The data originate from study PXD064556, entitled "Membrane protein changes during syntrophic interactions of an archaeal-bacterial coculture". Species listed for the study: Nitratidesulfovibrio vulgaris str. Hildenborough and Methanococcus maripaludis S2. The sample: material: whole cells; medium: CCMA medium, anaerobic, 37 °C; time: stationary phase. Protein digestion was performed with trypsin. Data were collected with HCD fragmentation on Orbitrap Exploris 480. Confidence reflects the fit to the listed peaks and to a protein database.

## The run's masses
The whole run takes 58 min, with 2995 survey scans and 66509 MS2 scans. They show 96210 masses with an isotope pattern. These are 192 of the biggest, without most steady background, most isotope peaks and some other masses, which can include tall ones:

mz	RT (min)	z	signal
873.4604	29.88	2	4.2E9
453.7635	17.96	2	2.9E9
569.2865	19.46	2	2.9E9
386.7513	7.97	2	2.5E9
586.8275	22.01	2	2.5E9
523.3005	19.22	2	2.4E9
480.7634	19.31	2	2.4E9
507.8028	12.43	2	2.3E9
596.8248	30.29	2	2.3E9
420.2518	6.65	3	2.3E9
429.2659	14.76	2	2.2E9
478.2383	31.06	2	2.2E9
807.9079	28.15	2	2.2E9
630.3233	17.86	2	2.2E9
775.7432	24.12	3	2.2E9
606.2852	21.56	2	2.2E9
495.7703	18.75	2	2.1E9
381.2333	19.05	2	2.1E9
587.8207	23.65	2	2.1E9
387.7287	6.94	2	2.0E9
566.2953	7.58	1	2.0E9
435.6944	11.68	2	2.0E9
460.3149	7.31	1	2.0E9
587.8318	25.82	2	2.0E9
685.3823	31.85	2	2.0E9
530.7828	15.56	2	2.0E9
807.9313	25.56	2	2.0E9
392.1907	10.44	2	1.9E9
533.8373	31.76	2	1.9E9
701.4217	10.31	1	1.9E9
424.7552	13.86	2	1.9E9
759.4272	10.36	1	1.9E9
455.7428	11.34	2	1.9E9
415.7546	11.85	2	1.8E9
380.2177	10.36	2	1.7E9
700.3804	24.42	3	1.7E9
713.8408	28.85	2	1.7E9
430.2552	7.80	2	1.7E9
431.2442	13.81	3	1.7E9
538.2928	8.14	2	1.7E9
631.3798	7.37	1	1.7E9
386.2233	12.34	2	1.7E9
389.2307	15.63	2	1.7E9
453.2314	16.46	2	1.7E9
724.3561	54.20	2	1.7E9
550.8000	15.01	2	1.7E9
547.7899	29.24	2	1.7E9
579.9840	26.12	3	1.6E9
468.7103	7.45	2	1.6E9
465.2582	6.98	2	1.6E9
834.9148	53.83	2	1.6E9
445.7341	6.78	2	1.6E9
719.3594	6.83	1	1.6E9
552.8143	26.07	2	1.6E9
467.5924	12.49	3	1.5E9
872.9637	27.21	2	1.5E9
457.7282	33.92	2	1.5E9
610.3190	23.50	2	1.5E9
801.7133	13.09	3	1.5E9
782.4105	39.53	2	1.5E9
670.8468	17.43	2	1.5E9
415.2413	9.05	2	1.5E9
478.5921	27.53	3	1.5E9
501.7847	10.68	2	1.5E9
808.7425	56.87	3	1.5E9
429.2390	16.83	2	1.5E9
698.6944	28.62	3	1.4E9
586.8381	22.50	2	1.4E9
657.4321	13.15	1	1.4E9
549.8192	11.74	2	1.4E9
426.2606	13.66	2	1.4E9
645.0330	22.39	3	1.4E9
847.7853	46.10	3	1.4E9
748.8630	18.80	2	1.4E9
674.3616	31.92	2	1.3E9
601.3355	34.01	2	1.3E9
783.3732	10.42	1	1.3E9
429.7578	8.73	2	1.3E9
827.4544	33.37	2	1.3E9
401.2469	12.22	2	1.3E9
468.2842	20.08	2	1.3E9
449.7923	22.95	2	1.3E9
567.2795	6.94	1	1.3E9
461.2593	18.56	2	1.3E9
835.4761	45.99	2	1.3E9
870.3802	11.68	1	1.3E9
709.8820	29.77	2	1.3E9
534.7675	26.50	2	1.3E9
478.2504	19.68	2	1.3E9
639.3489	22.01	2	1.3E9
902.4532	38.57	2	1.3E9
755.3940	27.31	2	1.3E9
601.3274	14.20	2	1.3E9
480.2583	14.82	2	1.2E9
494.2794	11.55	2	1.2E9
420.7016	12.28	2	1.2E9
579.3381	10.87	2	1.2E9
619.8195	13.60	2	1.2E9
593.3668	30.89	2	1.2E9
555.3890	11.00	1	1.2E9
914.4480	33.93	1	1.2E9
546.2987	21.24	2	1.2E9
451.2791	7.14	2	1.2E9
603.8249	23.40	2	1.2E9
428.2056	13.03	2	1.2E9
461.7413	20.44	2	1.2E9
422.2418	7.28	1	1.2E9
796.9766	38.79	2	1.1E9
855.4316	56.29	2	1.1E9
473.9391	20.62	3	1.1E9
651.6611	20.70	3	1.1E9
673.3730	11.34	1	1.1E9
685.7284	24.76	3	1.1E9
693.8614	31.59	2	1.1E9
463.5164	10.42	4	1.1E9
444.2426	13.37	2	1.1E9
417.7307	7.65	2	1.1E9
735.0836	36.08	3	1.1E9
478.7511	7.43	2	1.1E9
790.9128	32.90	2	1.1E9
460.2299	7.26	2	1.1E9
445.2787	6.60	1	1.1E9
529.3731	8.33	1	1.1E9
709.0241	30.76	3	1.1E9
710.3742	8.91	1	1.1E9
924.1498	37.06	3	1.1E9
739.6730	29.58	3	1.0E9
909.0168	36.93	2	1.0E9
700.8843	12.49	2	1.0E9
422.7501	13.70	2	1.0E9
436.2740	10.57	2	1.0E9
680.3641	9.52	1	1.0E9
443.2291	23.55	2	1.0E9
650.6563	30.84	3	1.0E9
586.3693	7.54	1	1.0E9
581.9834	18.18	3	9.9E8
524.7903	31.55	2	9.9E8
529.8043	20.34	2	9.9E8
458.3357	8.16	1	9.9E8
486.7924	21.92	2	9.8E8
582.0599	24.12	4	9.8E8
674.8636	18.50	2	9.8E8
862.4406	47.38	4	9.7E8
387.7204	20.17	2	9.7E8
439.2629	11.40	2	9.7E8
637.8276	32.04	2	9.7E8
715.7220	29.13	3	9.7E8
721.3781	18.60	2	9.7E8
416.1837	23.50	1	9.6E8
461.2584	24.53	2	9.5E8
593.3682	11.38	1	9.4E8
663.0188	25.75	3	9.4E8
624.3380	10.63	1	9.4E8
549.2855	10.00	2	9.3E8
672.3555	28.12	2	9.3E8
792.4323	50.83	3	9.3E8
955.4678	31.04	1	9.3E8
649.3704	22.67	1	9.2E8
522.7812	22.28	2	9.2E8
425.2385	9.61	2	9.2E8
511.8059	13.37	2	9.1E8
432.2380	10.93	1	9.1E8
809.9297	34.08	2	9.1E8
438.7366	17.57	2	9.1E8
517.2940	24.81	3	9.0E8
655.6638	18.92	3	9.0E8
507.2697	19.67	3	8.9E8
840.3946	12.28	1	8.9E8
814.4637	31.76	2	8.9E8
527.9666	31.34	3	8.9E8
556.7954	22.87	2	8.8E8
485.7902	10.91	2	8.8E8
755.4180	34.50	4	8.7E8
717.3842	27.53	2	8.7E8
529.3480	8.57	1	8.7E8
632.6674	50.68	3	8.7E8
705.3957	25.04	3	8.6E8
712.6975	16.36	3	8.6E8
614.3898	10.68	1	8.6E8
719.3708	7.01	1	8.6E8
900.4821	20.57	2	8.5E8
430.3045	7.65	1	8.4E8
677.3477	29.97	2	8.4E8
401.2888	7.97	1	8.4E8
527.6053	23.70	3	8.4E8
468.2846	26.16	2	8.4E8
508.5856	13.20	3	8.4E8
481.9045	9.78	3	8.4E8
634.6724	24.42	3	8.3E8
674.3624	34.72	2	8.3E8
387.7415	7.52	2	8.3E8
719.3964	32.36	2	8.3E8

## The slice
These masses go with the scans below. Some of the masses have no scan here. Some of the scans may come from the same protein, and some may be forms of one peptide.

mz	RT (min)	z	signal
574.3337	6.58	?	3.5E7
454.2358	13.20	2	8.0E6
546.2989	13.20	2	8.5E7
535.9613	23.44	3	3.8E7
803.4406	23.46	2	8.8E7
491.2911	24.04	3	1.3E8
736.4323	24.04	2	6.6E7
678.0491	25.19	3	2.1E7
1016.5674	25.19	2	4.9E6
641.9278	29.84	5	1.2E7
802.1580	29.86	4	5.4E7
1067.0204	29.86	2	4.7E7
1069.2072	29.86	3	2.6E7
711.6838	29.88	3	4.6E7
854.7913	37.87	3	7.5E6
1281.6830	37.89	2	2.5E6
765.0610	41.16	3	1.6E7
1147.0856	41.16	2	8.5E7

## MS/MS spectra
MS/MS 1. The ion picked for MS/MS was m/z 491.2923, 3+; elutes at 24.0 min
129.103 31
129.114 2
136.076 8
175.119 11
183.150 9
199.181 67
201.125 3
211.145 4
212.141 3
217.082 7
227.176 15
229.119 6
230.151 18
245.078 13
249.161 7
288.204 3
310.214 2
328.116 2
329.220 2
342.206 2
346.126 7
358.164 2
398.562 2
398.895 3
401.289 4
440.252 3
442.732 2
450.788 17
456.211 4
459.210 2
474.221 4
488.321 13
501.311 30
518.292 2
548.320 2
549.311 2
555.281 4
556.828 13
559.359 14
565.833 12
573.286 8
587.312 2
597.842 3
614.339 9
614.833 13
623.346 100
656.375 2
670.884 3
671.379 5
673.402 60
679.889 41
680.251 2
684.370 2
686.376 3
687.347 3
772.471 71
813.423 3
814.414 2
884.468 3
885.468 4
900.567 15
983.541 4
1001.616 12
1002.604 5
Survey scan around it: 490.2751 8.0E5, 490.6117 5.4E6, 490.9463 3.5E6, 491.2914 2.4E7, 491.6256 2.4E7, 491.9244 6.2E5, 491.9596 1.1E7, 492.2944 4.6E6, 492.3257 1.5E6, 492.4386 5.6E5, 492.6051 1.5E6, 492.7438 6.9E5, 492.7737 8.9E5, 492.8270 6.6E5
Identified fragments: 175.119 -> y1 | 288.204 -> y2 | 401.289 -> y3 | 488.321 -> y4 | 559.359 -> y5 | 673.402 -> y6 | 772.471 -> y7 | 900.567 -> y8 | 450.788 -> y8++ | 1001.616 -> y9 | 501.311 -> y9++ | 565.833 -> y10++ | 623.346 -> y11++ | 679.889 -> y12++ | 227.176 -> b2 | 342.206 -> b3 | 656.375 -> y6-NH3 | 556.828 -> y10-H2O++ | 614.339 -> y11-H2O++ | 614.833 -> y11-NH3++ | 670.884 -> y12-H2O++ | 671.379 -> y12-NH3++ | 199.181 -> a2 | 201.125 -> int(SL) | 212.141 -> int(TK-H2O) | 217.082 -> int(DE-CO) | 229.119 -> int(LD) | 230.151 -> int(TK) | 245.078 -> int(DE) | 328.116 -> int(DET-H2O) | 329.220 -> int(TKV) | 346.126 -> int(DET) | 358.164 -> int(LDE) | 459.210 -> int(LDET) | 474.221 -> int(DETK) | 129.114 -> Imm-R
Interpretation: LLDETKVNASLIR, 99%

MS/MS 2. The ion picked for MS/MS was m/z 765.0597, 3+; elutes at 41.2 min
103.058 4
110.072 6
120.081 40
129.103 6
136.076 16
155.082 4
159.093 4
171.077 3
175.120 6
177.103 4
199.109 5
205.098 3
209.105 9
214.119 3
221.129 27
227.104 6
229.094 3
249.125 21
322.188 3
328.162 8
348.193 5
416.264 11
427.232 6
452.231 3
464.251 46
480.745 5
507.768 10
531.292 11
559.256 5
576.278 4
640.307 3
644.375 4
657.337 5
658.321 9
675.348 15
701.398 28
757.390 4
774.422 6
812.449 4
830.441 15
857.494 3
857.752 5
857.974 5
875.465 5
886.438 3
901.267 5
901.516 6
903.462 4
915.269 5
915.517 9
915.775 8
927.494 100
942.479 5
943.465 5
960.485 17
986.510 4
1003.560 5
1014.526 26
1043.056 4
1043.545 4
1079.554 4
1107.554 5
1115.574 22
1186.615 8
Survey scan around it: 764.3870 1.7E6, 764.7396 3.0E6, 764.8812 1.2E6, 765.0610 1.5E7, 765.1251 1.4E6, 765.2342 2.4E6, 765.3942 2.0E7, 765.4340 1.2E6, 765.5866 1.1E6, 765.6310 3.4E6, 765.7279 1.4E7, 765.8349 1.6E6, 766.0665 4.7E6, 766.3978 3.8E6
Identified fragments: 175.120 -> y1 | 416.264 -> y3 | 531.292 -> y4 | 644.375 -> y5 | 701.398 -> y6 | 830.441 -> y7 | 927.494 -> y8 | 464.251 -> y8++ | 1014.526 -> y9 | 507.768 -> y9++ | 1115.574 -> y10 | 1186.615 -> y11 | 249.125 -> b2 | 348.193 -> b3 | 576.278 -> b5 | 675.348 -> b6 | 774.422 -> b7 | 903.462 -> b8 | 960.485 -> b9 | 1107.554 -> b10 | 559.256 -> b5-NH3 | 657.337 -> b6-H2O | 658.321 -> b6-NH3 | 757.390 -> b7-NH3 | 886.438 -> b8-NH3 | 942.479 -> b9-H2O | 943.465 -> b9-NH3 | 221.129 -> a2 | 875.465 -> a8 | 1079.554 -> a10 | 177.103 -> int(GF-CO) | 199.109 -> int(PE-CO) | 205.098 -> int(GF) | 214.119 -> int(VN) | 227.104 -> int(PE) | 229.094 -> int(NN) | 328.162 -> int(VNN) | 427.232 -> int(VNNV) | 120.081 -> Imm-F
Interpretation: TFVNNVVEGFATSPEGIDQLR, 99%

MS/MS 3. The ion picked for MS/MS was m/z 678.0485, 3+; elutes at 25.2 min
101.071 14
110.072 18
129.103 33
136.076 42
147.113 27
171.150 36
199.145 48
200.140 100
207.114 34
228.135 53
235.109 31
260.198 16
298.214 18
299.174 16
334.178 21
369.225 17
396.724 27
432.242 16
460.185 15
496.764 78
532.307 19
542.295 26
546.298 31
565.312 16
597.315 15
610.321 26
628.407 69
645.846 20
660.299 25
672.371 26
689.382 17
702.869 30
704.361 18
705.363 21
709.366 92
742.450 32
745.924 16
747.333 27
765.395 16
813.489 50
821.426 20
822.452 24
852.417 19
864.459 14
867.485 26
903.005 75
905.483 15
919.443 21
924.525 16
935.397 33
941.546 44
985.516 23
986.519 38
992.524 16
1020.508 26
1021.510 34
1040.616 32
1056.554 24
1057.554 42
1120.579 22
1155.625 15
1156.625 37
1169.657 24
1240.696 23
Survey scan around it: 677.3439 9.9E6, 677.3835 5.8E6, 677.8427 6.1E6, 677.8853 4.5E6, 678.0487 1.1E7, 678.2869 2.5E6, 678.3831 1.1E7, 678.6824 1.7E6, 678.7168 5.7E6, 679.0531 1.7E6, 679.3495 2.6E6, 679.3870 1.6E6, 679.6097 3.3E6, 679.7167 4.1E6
Identified fragments: 147.113 -> y1 | 260.198 -> y2 | 628.407 -> y6 | 742.450 -> y7 | 813.489 -> y8 | 941.546 -> y9 | 1040.616 -> y10 | 1169.657 -> y11 | 1240.696 -> y12 | 689.382 -> y13++ | 745.924 -> y14++ | 867.485 -> y16++ | 903.005 -> y17++ | 228.135 -> b2 | 299.174 -> b3 | 542.295 -> b5 | 396.724 -> b7++ | 432.242 -> b8++ | 992.524 -> b9 | 496.764 -> b9++ | 546.298 -> b10++ | 645.846 -> b12++ | 702.869 -> b13++ | 129.103 -> y1-H2O | 924.525 -> y9-NH3 | 821.426 -> b16-H2O++ | 200.140 -> a2 | 672.371 -> parent-NH3+++ | 101.071 -> Imm-Q | 110.072 -> Imm-H
Interpretation: NLAKDIHAEVQANPGTLIK, 99%
Another precursor seems to contribute: VVVAYIPNEPPR [z=2] - 199.145 -> b2 | 298.214 -> b3 | 369.225 -> y3 | 709.366 -> y6 | 822.452 -> y7 | 985.516 -> y8 | 1056.554 -> y9 | 1155.625 -> y10

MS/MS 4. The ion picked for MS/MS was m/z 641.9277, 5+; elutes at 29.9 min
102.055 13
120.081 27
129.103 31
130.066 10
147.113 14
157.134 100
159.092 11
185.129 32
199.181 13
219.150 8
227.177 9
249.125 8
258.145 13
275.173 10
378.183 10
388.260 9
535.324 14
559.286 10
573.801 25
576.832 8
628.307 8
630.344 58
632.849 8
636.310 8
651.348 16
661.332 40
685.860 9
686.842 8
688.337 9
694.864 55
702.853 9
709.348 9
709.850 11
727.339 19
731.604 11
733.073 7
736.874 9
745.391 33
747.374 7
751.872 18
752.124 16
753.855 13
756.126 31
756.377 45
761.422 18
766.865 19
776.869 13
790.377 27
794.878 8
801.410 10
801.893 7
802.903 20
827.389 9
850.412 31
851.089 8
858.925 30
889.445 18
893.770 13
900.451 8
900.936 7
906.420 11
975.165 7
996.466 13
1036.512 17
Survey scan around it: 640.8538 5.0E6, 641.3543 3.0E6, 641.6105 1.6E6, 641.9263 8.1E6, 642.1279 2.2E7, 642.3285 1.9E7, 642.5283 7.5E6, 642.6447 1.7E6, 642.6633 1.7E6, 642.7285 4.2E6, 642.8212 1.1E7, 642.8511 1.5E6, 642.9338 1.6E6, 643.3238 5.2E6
Identified fragments: 147.113 -> y1 | 275.173 -> y2 | 388.260 -> y3 | 535.324 -> y4 | 761.422 -> y6 | 573.801 -> y9++ | 630.344 -> y10++ | 694.864 -> y11++ | 745.391 -> y12++ | 802.903 -> y13++ | 893.770 -> y21+++ | 185.129 -> b2 | 651.348 -> b11++ | 801.410 -> b13++ | 858.925 -> b14++ | 129.103 -> y1-H2O | 258.145 -> y2-NH3 | 685.860 -> y11-H2O++ | 736.874 -> y12-NH3++ | 900.451 -> b8-NH3 | 850.412 -> b14-NH3++ | 900.936 -> b15-NH3++ | 157.134 -> a2 | 102.055 -> Imm-E | 120.081 -> Imm-F | 159.092 -> Imm-W
Interpretation: AIVDKEFNRIDWNDTEINRDPEFLQK, 99%

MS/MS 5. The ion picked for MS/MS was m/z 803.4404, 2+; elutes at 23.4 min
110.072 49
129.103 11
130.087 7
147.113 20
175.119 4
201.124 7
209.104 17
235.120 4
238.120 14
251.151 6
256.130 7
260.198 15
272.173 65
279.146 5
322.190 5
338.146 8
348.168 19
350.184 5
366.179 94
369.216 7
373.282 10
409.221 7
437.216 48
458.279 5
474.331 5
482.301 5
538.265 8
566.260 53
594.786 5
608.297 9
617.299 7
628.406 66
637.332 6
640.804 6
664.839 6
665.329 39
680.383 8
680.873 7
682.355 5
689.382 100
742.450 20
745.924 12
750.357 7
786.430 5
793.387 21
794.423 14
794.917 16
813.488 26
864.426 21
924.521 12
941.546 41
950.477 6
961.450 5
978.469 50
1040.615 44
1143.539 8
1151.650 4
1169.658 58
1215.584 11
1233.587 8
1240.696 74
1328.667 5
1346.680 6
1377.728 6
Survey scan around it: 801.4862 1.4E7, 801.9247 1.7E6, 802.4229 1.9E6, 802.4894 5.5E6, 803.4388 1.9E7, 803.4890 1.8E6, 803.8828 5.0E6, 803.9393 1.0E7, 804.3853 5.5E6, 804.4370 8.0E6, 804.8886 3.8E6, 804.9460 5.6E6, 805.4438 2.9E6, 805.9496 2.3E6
Relative to scan 3, the neutral mass is about 426.26 Da lighter. Recurring here: that scan's y7, y8, y9, y10, y11, y12, y13++ and y14++. Shifted by that mass: scan 3's b9 to 566.260 (b5 here).
Identified fragments: 147.113 -> y1 | 260.198 -> y2 | 373.282 -> y3 | 474.331 -> y4 | 628.406 -> y6 | 742.450 -> y7 | 813.488 -> y8 | 941.546 -> y9 | 1040.615 -> y10 | 1169.658 -> y11 | 1240.696 -> y12 | 689.382 -> y13++ | 745.924 -> y14++ | 366.179 -> b3 | 437.216 -> b4 | 566.260 -> b5 | 665.329 -> b6 | 793.387 -> b7 | 864.426 -> b8 | 978.469 -> b9 | 538.265 -> b10++ | 1233.587 -> b12 | 617.299 -> b12++ | 1346.680 -> b13 | 129.103 -> y1-H2O | 130.087 -> y1-NH3 | 924.521 -> y9-NH3 | 1151.650 -> y11-H2O | 680.383 -> y13-H2O++ | 680.873 -> y13-NH3++ | 348.168 -> b3-H2O | 961.450 -> b9-NH3 | 1215.584 -> b12-H2O | 608.297 -> b12-H2O++ | 1328.667 -> b13-H2O | 664.839 -> b13-H2O++ | 201.124 -> a2 | 409.221 -> a4 | 637.332 -> a6 | 950.477 -> a9 | 794.917 -> parent-NH3++ | 209.104 -> int(HA) | 238.120 -> int(PGT-H2O) | 251.151 -> int(IH) | 256.130 -> int(PGT) | 322.190 -> int(IHA) | 338.146 -> int(HAE) | 369.216 -> int(PGTL) | 482.301 -> int(PGTLI) | 110.072 -> Imm-H
Interpretation: DIHAEVQANPGTLIK, 99%

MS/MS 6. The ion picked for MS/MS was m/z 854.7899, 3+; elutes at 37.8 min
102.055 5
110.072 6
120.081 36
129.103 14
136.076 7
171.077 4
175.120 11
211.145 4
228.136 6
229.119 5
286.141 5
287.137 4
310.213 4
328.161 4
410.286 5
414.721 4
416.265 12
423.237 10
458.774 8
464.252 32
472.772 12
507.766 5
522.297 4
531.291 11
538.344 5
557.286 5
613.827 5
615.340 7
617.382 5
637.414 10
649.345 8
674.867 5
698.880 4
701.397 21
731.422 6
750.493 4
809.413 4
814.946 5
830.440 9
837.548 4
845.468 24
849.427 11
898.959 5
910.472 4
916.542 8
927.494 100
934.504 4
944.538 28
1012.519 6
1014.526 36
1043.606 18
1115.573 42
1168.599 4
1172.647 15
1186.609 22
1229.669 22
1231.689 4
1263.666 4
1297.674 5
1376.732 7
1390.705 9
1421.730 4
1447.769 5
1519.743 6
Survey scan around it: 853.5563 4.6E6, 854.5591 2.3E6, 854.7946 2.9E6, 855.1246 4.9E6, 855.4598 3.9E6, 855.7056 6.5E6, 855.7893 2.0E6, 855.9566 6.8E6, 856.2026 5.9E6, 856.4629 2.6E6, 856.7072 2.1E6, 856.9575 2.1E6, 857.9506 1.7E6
Compared with scan 2, the neutral mass is about 269.19 Da heavier. The peaks in common include scan 2's y6, y7, y8, y8++, y9, y9++, y10 and y11. Shifted by that mass: that scan's b3 to 617.382 (b5 here), b5 to 845.468 (b7 here), b6 to 944.538 (b8 here), b7 to 1043.606 (b9 here), b8 to 1172.647 (b10 here).
Identified fragments: 175.120 -> y1 | 416.265 -> y3 | 531.291 -> y4 | 701.397 -> y6 | 830.440 -> y7 | 927.494 -> y8 | 464.252 -> y8++ | 1014.526 -> y9 | 507.766 -> y9++ | 1115.573 -> y10 | 1186.609 -> y11 | 1390.705 -> y13 | 1519.743 -> y14 | 617.382 -> b5 | 731.422 -> b6 | 845.468 -> b7 | 423.237 -> b7++ | 944.538 -> b8 | 472.772 -> b8++ | 1043.606 -> b9 | 1172.647 -> b10 | 1229.669 -> b11 | 615.340 -> b11++ | 1376.732 -> b12 | 1447.769 -> b13 | 910.472 -> y8-NH3 | 1168.599 -> y11-H2O | 414.721 -> b7-NH3++ | 916.542 -> a8 | 229.119 -> int(VE) | 286.141 -> int(VEG) | 328.161 -> int(VNN) | 102.055 -> Imm-E | 120.081 -> Imm-F
Interpretation: LRTFVNNVVEGFATSPEGIDQLR, 99%
Another precursor seems to contribute: TGQVLEAREEIAVVQVFEGTSELNTSETKVR [z=4] - 287.137 -> b3 | 934.504 -> y8 | 1263.666 -> y11 | 1297.674 -> b12 | 1421.730 -> y13

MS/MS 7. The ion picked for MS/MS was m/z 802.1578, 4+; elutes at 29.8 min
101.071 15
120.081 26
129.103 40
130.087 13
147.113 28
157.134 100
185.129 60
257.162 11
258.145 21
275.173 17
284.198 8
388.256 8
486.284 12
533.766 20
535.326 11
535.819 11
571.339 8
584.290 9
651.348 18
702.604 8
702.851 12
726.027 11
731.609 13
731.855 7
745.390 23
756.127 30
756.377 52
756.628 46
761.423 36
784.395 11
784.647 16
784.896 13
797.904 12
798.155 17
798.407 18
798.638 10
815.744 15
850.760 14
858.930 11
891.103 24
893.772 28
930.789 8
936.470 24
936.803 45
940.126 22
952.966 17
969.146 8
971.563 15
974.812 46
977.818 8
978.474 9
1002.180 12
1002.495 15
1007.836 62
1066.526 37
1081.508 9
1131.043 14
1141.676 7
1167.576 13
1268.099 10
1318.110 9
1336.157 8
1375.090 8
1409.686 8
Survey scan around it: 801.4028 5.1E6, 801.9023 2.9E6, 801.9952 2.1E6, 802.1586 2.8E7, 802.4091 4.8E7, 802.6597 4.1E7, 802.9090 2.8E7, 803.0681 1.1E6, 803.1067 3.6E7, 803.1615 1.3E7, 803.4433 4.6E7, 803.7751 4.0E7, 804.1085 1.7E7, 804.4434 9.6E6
Same neutral mass as scan 4, in a different charge state and at about the same time. Shared peaks include that scan's b14++, y1, y2, y3, y4, y6, y12++ and y21+++.
Identified fragments: 147.113 -> y1 | 275.173 -> y2 | 388.256 -> y3 | 535.326 -> y4 | 761.423 -> y6 | 745.390 -> y12++ | 952.966 -> y15++ | 850.760 -> y20+++ | 893.772 -> y21+++ | 936.470 -> y22+++ | 974.812 -> y23+++ | 1007.836 -> y24+++ | 756.127 -> y24++++ | 784.395 -> y25++++ | 185.129 -> b2 | 284.198 -> b3 | 651.348 -> b11++ | 858.930 -> b14++ | 815.744 -> b20+++ | 1336.157 -> b22++ | 891.103 -> b22+++ | 1409.686 -> b23++ | 940.126 -> b23+++ | 977.818 -> b24+++ | 129.103 -> y1-H2O | 130.087 -> y1-NH3 | 257.162 -> y2-H2O | 258.145 -> y2-NH3 | 157.134 -> a2 | 797.904 -> parent-NH3++++ | 101.071 -> Imm-Q | 120.081 -> Imm-F | 756.377 -> y24++++ M+1 | 756.628 -> y24++++ M+2 | 784.647 -> y25++++ M+1 | 784.896 -> y25++++ M+2 | 798.155 -> parent-NH3++++ M+1 | 798.407 -> parent-NH3++++ M+2 | 936.803 -> y22+++ M+1
Interpretation: AIVDKEFNRIDWNDTEINRDPEFLQK, 90%
Another precursor seems to contribute: AGIKYPLIDVAVTPMGNGAGHAVR [z=3] - 971.563 -> b9 | 1066.526 -> y11 | 1141.676 -> b11 | 1167.576 -> y12

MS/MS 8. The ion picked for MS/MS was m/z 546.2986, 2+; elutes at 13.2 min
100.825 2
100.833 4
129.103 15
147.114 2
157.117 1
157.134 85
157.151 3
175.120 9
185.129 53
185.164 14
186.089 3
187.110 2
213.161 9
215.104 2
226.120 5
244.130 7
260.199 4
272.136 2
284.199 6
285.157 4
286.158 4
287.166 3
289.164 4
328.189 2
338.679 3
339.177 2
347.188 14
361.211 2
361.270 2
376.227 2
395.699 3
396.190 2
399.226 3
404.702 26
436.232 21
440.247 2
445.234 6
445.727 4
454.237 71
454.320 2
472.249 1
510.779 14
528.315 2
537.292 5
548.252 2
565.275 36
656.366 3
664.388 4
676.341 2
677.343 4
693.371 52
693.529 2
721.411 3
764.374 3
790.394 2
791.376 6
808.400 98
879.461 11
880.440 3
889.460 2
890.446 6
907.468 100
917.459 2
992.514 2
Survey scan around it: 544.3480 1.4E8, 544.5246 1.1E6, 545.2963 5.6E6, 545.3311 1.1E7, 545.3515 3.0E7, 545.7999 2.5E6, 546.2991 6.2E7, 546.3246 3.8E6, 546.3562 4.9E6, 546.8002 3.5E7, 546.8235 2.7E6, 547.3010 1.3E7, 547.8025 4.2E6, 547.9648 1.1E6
Identified fragments: 175.120 -> y1 | 289.164 -> y2 | 436.232 -> y3 | 565.275 -> y4 | 693.371 -> y5 | 347.188 -> y5++ | 808.400 -> y6 | 404.702 -> y6++ | 907.468 -> y7 | 454.237 -> y7++ | 510.779 -> y8++ | 185.129 -> b2 | 284.199 -> b3 | 399.226 -> b4 | 656.366 -> b6 | 272.136 -> y2-NH3 | 548.252 -> y4-NH3 | 676.341 -> y5-NH3 | 338.679 -> y5-NH3++ | 790.394 -> y6-H2O | 791.376 -> y6-NH3 | 395.699 -> y6-H2O++ | 396.190 -> y6-NH3++ | 889.460 -> y7-H2O | 890.446 -> y7-NH3 | 445.234 -> y7-H2O++ | 445.727 -> y7-NH3++ | 157.134 -> a2 | 537.292 -> parent-H2O++ | 185.164 -> int(IV-CO) | 187.110 -> int(VD-CO) | 213.161 -> int(IV) | 215.104 -> int(VD) | 244.130 -> int(DK) | 328.189 -> int(IVD)
Interpretation: AIVDKEFNR, 99%

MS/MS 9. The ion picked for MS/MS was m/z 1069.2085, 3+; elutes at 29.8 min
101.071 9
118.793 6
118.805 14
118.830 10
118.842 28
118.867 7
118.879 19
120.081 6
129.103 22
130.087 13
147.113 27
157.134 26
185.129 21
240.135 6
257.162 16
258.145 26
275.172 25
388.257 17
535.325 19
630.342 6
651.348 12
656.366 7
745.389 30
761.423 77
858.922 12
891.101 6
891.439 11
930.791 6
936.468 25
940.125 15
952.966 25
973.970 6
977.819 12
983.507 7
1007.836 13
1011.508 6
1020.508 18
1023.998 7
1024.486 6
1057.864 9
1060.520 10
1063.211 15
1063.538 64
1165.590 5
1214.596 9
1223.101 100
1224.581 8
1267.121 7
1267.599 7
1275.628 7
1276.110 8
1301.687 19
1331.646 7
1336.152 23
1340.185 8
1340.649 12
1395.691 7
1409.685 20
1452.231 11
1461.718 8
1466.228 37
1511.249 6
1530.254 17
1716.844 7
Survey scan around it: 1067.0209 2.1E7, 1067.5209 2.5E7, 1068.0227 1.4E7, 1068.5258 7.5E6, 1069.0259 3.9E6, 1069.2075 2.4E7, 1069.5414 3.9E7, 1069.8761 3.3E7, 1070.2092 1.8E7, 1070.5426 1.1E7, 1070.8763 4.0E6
Same neutral mass as scan 4, at another charge and at about the same time. Recurring here: scan 4's b14++, y1, y2, y3, y4, y6, y10++ and y12++.
Identified fragments: 147.113 -> y1 | 275.172 -> y2 | 388.257 -> y3 | 535.325 -> y4 | 761.423 -> y6 | 630.342 -> y10++ | 745.389 -> y12++ | 952.966 -> y15++ | 1275.628 -> y20++ | 1461.718 -> y23++ | 1511.249 -> y24++ | 1007.836 -> y24+++ | 185.129 -> b2 | 656.366 -> b6 | 1301.687 -> b11 | 651.348 -> b11++ | 1716.844 -> b14 | 858.922 -> b14++ | 973.970 -> b16++ | 1165.590 -> b19++ | 1223.101 -> b20++ | 1336.152 -> b22++ | 1409.685 -> b23++ | 1466.228 -> b24++ | 1530.254 -> b25++ | 129.103 -> y1-H2O | 130.087 -> y1-NH3 | 257.162 -> y2-H2O | 258.145 -> y2-NH3 | 1267.121 -> y20-NH3++ | 1331.646 -> y21-NH3++ | 1395.691 -> y22-NH3++ | 1214.596 -> b20-NH3++ | 157.134 -> a2 | 1063.211 -> parent-H2O+++ | 1063.538 -> parent-NH3+++ | 101.071 -> Imm-Q | 120.081 -> Imm-F
Interpretation: AIVDKEFNRIDWNDTEINRDPEFLQK, 90%

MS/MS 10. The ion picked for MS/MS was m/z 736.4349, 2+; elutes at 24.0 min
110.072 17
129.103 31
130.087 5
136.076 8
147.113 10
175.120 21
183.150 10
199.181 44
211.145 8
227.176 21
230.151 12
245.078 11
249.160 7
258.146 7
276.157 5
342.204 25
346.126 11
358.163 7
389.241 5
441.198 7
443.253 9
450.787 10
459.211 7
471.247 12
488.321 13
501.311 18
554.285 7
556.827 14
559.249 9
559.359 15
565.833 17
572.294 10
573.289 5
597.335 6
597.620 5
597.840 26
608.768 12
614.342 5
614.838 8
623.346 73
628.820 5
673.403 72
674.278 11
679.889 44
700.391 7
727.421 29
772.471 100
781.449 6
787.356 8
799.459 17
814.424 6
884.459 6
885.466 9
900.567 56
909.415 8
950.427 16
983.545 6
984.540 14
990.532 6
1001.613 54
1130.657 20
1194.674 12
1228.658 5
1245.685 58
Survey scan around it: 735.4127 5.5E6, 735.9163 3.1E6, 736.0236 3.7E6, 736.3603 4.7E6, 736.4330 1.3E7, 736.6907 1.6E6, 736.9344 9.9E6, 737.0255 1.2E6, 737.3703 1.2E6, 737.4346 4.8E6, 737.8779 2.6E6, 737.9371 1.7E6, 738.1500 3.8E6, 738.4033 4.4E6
Same neutral mass as scan 1, in a different charge state and at about the same time. Shared peaks include that scan's y7, y8, y8++, y9, y9++, y10++, y11++ and y12++.
Identified fragments: 175.120 -> y1 | 488.321 -> y4 | 559.359 -> y5 | 673.403 -> y6 | 772.471 -> y7 | 900.567 -> y8 | 450.787 -> y8++ | 1001.613 -> y9 | 501.311 -> y9++ | 1130.657 -> y10 | 565.833 -> y10++ | 1245.685 -> y11 | 623.346 -> y11++ | 679.889 -> y12++ | 227.176 -> b2 | 342.204 -> b3 | 471.247 -> b4 | 572.294 -> b5 | 700.391 -> b6 | 799.459 -> b7 | 984.540 -> b9 | 556.827 -> y10-H2O++ | 1228.658 -> y11-NH3 | 614.342 -> y11-H2O++ | 614.838 -> y11-NH3++ | 554.285 -> b5-H2O | 781.449 -> b7-H2O | 199.181 -> a2 | 443.253 -> a4 | 727.421 -> parent-H2O++ | 230.151 -> int(TK) | 245.078 -> int(DE) | 346.126 -> int(DET) | 358.163 -> int(LDE) | 459.211 -> int(LDET)
Interpretation: LLDETKVNASLIR, 99%

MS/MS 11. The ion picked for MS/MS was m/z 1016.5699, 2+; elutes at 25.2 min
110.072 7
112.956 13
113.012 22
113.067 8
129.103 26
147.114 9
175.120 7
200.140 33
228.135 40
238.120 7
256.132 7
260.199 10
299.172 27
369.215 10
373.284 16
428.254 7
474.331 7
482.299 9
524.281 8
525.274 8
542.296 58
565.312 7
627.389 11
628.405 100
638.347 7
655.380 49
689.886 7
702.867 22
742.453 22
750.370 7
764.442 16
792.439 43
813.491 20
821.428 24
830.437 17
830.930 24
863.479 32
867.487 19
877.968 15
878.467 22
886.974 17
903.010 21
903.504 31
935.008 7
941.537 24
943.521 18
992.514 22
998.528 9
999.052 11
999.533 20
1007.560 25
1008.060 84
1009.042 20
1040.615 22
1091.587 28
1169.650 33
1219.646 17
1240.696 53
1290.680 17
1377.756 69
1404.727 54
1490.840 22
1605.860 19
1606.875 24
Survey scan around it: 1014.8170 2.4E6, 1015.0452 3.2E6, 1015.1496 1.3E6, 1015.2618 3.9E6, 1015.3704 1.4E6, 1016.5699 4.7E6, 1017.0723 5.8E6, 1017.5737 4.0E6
Same neutral mass as scan 3, in a different charge state and at about the same time. The peaks in common include scan 3's y7, y8, y9, y10, y11, y12, y16++ and y17++.
Identified fragments: 147.114 -> y1 | 260.199 -> y2 | 373.284 -> y3 | 474.331 -> y4 | 628.405 -> y6 | 742.453 -> y7 | 813.491 -> y8 | 941.537 -> y9 | 1040.615 -> y10 | 1169.650 -> y11 | 1240.696 -> y12 | 1377.756 -> y13 | 1490.840 -> y14 | 1605.860 -> y15 | 867.487 -> y16++ | 903.010 -> y17++ | 228.135 -> b2 | 299.172 -> b3 | 542.296 -> b5 | 655.380 -> b6 | 792.439 -> b7 | 863.479 -> b8 | 992.514 -> b9 | 1091.587 -> b10 | 1219.646 -> b11 | 1290.680 -> b12 | 1404.727 -> b13 | 702.867 -> b13++ | 830.437 -> b16++ | 886.974 -> b17++ | 943.521 -> b18++ | 129.103 -> y1-H2O | 524.281 -> b5-H2O | 525.274 -> b5-NH3 | 638.347 -> b6-NH3 | 821.428 -> b16-H2O++ | 877.968 -> b17-H2O++ | 878.467 -> b17-NH3++ | 935.008 -> b18-NH3++ | 200.140 -> a2 | 627.389 -> a6 | 764.442 -> a7 | 1007.560 -> parent-H2O++ | 1008.060 -> parent-NH3++ | 238.120 -> int(PGT-H2O) | 256.132 -> int(PGT) | 369.215 -> int(PGTL) | 428.254 -> int(LAKD) | 482.299 -> int(PGTLI) | 110.072 -> Imm-H | 903.504 -> y17++ M+1 | 1606.875 -> y15 M+1
Interpretation: NLAKDIHAEVQANPGTLIK, 99%

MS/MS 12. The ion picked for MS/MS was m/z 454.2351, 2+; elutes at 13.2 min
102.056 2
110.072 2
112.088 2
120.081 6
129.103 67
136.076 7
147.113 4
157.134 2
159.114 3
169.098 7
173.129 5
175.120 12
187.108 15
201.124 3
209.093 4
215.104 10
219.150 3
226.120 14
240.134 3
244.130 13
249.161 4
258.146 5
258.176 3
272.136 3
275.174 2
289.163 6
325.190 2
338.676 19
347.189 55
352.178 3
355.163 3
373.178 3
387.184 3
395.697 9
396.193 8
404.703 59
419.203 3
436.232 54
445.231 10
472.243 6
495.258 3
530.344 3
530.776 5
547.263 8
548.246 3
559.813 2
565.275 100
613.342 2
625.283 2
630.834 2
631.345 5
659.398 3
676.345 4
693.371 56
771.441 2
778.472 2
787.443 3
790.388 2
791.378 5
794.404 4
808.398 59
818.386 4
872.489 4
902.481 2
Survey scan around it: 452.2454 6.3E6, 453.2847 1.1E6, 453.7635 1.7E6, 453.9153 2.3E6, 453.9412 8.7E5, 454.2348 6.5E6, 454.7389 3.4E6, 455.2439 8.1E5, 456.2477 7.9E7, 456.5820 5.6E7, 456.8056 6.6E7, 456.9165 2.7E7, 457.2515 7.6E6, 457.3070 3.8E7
Against scan 8, the neutral mass is about 184.13 Da lighter. The two peak together, so the shorter may have broken off the longer in the ion source. Recurring here: that scan's y1, y2, y3, y4, y5, y5++, y6 and y6++. Moved by the same mass: scan 8's b4 to 215.104 (b2 here), b6 to 472.243 (b4 here).
Identified fragments: 175.120 -> y1 | 289.163 -> y2 | 436.232 -> y3 | 565.275 -> y4 | 693.371 -> y5 | 347.189 -> y5++ | 808.398 -> y6 | 404.703 -> y6++ | 215.104 -> b2 | 472.243 -> b4 | 272.136 -> y2-NH3 | 419.203 -> y3-NH3 | 547.263 -> y4-H2O | 548.246 -> y4-NH3 | 676.345 -> y5-NH3 | 338.676 -> y5-NH3++ | 790.388 -> y6-H2O | 791.378 -> y6-NH3 | 395.697 -> y6-H2O++ | 396.193 -> y6-NH3++ | 325.190 -> b3-H2O | 187.108 -> a2 | 445.231 -> parent-H2O++ | 240.134 -> int(KE-H2O) | 244.130 -> int(DK) | 258.146 -> int(KE) | 102.056 -> Imm-E | 112.088 -> Imm-R-NH3 | 120.081 -> Imm-F
Interpretation: VDKEFNR, 99%

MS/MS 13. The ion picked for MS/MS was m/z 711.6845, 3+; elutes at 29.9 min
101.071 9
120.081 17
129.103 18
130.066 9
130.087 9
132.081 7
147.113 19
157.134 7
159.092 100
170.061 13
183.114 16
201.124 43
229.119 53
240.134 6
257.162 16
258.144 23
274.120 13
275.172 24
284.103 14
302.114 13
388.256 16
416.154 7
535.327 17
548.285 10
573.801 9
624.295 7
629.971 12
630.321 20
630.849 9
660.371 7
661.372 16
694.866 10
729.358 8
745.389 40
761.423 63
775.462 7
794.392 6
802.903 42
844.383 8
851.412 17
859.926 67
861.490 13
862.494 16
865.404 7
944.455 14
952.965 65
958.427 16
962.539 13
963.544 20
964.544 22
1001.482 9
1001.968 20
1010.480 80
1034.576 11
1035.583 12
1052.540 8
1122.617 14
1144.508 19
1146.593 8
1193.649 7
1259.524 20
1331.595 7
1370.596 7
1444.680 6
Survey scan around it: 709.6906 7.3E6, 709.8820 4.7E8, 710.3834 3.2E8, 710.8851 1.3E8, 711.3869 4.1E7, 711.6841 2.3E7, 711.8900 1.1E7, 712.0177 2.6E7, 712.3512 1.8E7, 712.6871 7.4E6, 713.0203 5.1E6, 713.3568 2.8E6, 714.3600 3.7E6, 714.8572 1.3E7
Compared with scan 7, this peptide measures about 1072.57 Da lighter. Recurring here: scan 7's y1, y2, y3, y4, y6, y12++ and y15++.
Identified fragments: 147.113 -> y1 | 275.172 -> y2 | 388.256 -> y3 | 535.327 -> y4 | 761.423 -> y6 | 1146.593 -> y9 | 573.801 -> y9++ | 694.866 -> y11++ | 745.389 -> y12++ | 802.903 -> y13++ | 859.926 -> y14++ | 952.965 -> y15++ | 1010.480 -> y16++ | 229.119 -> b2 | 129.103 -> y1-H2O | 130.087 -> y1-NH3 | 257.162 -> y2-H2O | 258.144 -> y2-NH3 | 794.392 -> y13-NH3++ | 851.412 -> y14-NH3++ | 944.455 -> y15-NH3++ | 1001.482 -> y16-H2O++ | 1001.968 -> y16-NH3++ | 201.124 -> a2 | 274.120 -> int(DW-CO) | 302.114 -> int(DW) | 101.071 -> Imm-Q | 120.081 -> Imm-F | 159.092 -> Imm-W
Interpretation: IDWNDTEINRDPEFLQK, 99%

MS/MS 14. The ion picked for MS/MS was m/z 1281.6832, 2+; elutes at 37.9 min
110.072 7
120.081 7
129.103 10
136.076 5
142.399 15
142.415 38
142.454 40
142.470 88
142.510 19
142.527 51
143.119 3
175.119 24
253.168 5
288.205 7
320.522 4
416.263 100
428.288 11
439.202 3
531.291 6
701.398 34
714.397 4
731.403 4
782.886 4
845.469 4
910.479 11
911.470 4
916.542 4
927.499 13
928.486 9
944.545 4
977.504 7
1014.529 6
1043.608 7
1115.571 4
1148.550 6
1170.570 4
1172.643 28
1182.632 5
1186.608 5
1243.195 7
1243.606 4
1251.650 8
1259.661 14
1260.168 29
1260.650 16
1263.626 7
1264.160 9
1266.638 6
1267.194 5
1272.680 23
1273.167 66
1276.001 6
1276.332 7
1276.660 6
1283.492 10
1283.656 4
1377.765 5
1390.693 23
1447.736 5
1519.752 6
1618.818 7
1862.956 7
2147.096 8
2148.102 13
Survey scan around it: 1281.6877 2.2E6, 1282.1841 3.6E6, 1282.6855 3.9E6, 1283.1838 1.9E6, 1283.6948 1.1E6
Same neutral mass as scan 6, in a different charge state and at about the same time. Shared peaks include scan 6's y4, y6, y8, y9, y10, y11, y13 and y14.
Identified fragments: 175.119 -> y1 | 288.205 -> y2 | 416.263 -> y3 | 531.291 -> y4 | 701.398 -> y6 | 927.499 -> y8 | 1014.529 -> y9 | 1115.571 -> y10 | 1186.608 -> y11 | 1390.693 -> y13 | 1519.752 -> y14 | 1618.818 -> y15 | 845.469 -> b7 | 944.545 -> b8 | 1043.608 -> b9 | 1172.643 -> b10 | 2147.096 -> b20 | 910.479 -> y8-NH3 | 253.168 -> b2-NH3 | 714.397 -> b6-NH3 | 916.542 -> a8 | 1272.680 -> parent-H2O++ | 1273.167 -> parent-NH3++ | 120.081 -> Imm-F | 2148.102 -> b20 M+1
Interpretation: LRTFVNNVVEGFATSPEGIDQLR, 99%

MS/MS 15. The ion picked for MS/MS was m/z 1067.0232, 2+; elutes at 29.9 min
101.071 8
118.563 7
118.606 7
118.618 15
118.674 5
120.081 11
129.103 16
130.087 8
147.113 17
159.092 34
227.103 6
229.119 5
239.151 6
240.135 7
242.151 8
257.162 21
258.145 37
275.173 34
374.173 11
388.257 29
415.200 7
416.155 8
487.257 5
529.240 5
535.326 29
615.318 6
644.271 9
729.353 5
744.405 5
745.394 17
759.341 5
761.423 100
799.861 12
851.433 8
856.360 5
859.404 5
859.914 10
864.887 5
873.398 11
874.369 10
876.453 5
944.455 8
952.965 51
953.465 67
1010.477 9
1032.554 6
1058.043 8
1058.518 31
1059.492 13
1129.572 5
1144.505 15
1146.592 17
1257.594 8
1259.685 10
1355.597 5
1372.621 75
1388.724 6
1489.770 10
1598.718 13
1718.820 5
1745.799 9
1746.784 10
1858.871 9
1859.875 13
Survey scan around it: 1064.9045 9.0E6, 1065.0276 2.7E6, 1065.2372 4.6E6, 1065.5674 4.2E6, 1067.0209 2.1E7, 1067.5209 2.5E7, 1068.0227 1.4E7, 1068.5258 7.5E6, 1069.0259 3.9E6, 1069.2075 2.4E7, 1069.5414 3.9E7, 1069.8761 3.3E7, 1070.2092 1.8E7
Same neutral mass as scan 13, at another charge and at about the same time. Recurring here: that scan's y2, y3, y4, y6, y9, y12++, y15++ and y16++.
Identified fragments: 147.113 -> y1 | 275.173 -> y2 | 388.257 -> y3 | 535.326 -> y4 | 761.423 -> y6 | 876.453 -> y7 | 1032.554 -> y8 | 1146.592 -> y9 | 1259.685 -> y10 | 1388.724 -> y11 | 1489.770 -> y12 | 745.394 -> y12++ | 952.965 -> y15++ | 1010.477 -> y16++ | 229.119 -> b2 | 415.200 -> b3 | 529.240 -> b4 | 644.271 -> b5 | 874.369 -> b7 | 1257.594 -> b10 | 1372.621 -> b11 | 1598.718 -> b13 | 799.861 -> b13++ | 1745.799 -> b14 | 873.398 -> b14++ | 1858.871 -> b15 | 129.103 -> y1-H2O | 130.087 -> y1-NH3 | 257.162 -> y2-H2O | 258.145 -> y2-NH3 | 744.405 -> y6-NH3 | 1129.572 -> y9-NH3 | 944.455 -> y15-NH3++ | 856.360 -> b7-H2O | 1355.597 -> b11-NH3 | 864.887 -> b14-NH3++ | 1058.518 -> parent-NH3++ | 227.103 -> int(PE) | 242.151 -> int(LQ) | 374.173 -> int(PEF) | 487.257 -> int(PEFL) | 615.318 -> int(PEFLQ) | 101.071 -> Imm-Q | 120.081 -> Imm-F | 159.092 -> Imm-W | 953.465 -> y15++ M+1 | 1859.875 -> b15 M+1
Interpretation: IDWNDTEINRDPEFLQK, 99%

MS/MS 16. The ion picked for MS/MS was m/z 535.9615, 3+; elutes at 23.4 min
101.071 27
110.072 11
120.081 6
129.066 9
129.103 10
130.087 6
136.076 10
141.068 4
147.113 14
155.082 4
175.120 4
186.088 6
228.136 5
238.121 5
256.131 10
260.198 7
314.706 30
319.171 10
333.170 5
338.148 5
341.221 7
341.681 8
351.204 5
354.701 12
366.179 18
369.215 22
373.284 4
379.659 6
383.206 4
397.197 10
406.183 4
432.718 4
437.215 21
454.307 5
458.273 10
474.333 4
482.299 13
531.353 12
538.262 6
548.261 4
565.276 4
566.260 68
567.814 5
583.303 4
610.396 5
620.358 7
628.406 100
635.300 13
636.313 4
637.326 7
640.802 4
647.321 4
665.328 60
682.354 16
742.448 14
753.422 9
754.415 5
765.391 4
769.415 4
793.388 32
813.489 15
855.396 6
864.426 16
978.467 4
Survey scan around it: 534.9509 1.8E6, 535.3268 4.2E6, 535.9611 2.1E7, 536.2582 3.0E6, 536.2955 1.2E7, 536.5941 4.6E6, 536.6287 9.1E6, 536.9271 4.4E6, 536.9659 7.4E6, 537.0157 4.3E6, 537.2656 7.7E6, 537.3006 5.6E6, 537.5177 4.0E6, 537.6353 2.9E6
Same neutral mass as scan 5, at another charge and at about the same time. The peaks in common include scan 5's b10++, y1, y2, y3, y4, y6, y7 and y8.
Identified fragments: 147.113 -> y1 | 260.198 -> y2 | 373.284 -> y3 | 474.333 -> y4 | 531.353 -> y5 | 628.406 -> y6 | 314.706 -> y6++ | 742.448 -> y7 | 813.489 -> y8 | 366.179 -> b3 | 437.215 -> b4 | 566.260 -> b5 | 665.328 -> b6 | 333.170 -> b6++ | 793.388 -> b7 | 397.197 -> b7++ | 864.426 -> b8 | 432.718 -> b8++ | 978.467 -> b9 | 538.262 -> b10++ | 129.103 -> y1-H2O | 130.087 -> y1-NH3 | 610.396 -> y6-H2O | 647.321 -> b6-H2O | 765.391 -> a7 | 155.082 -> int(PG) | 186.088 -> int(AN) | 228.136 -> int(VQ) | 238.121 -> int(PGT-H2O) | 256.131 -> int(PGT) | 338.148 -> int(HAE) | 369.215 -> int(PGTL) | 482.299 -> int(PGTLI) | 101.071 -> Imm-Q | 110.072 -> Imm-H
Interpretation: DIHAEVQANPGTLIK, 99%

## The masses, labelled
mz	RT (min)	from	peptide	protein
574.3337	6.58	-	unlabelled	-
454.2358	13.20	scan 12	VDKEFNR	Phosphoenolpyruvate synthase (Q72B07)
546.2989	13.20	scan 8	AIVDKEFNR	Phosphoenolpyruvate synthase (Q72B07)
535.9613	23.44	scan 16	DIHAEVQANPGTLIK	Phosphoenolpyruvate synthase (Q72B07)
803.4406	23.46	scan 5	DIHAEVQANPGTLIK	Phosphoenolpyruvate synthase (Q72B07)
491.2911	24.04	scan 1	LLDETKVNASLIR	Phosphoenolpyruvate synthase (Q72B07)
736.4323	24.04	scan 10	LLDETKVNASLIR	Phosphoenolpyruvate synthase (Q72B07)
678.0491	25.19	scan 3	NLAKDIHAEVQANPGTLIK	Phosphoenolpyruvate synthase (Q72B07)
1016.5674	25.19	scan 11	NLAKDIHAEVQANPGTLIK	Phosphoenolpyruvate synthase (Q72B07)
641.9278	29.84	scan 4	AIVDKEFNRIDWNDTEINRDPEFLQK	Phosphoenolpyruvate synthase (Q72B07)
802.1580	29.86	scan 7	AIVDKEFNRIDWNDTEINRDPEFLQK	Phosphoenolpyruvate synthase (Q72B07)
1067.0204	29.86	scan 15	IDWNDTEINRDPEFLQK	Phosphoenolpyruvate synthase (Q72B07)
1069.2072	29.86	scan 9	AIVDKEFNRIDWNDTEINRDPEFLQK	Phosphoenolpyruvate synthase (Q72B07)
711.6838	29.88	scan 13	IDWNDTEINRDPEFLQK	Phosphoenolpyruvate synthase (Q72B07)
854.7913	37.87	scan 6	LRTFVNNVVEGFATSPEGIDQLR	Phosphoenolpyruvate synthase (Q72B07)
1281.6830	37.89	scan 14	LRTFVNNVVEGFATSPEGIDQLR	Phosphoenolpyruvate synthase (Q72B07)
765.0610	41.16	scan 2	TFVNNVVEGFATSPEGIDQLR	Phosphoenolpyruvate synthase (Q72B07)
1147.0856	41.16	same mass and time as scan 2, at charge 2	TFVNNVVEGFATSPEGIDQLR	Phosphoenolpyruvate synthase (Q72B07)

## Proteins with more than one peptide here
- Scans 1, 2, 3, 4, 5, 6, 7, 8, 9, 10, 11, 12, 13, 14, 15 and 16: 9 peptides of Phosphoenolpyruvate synthase (DVU_1833, Q72B07, Nitratidesulfovibrio vulgaris). These scans cover residues 77-115 and 119-160 of its 1191 residues.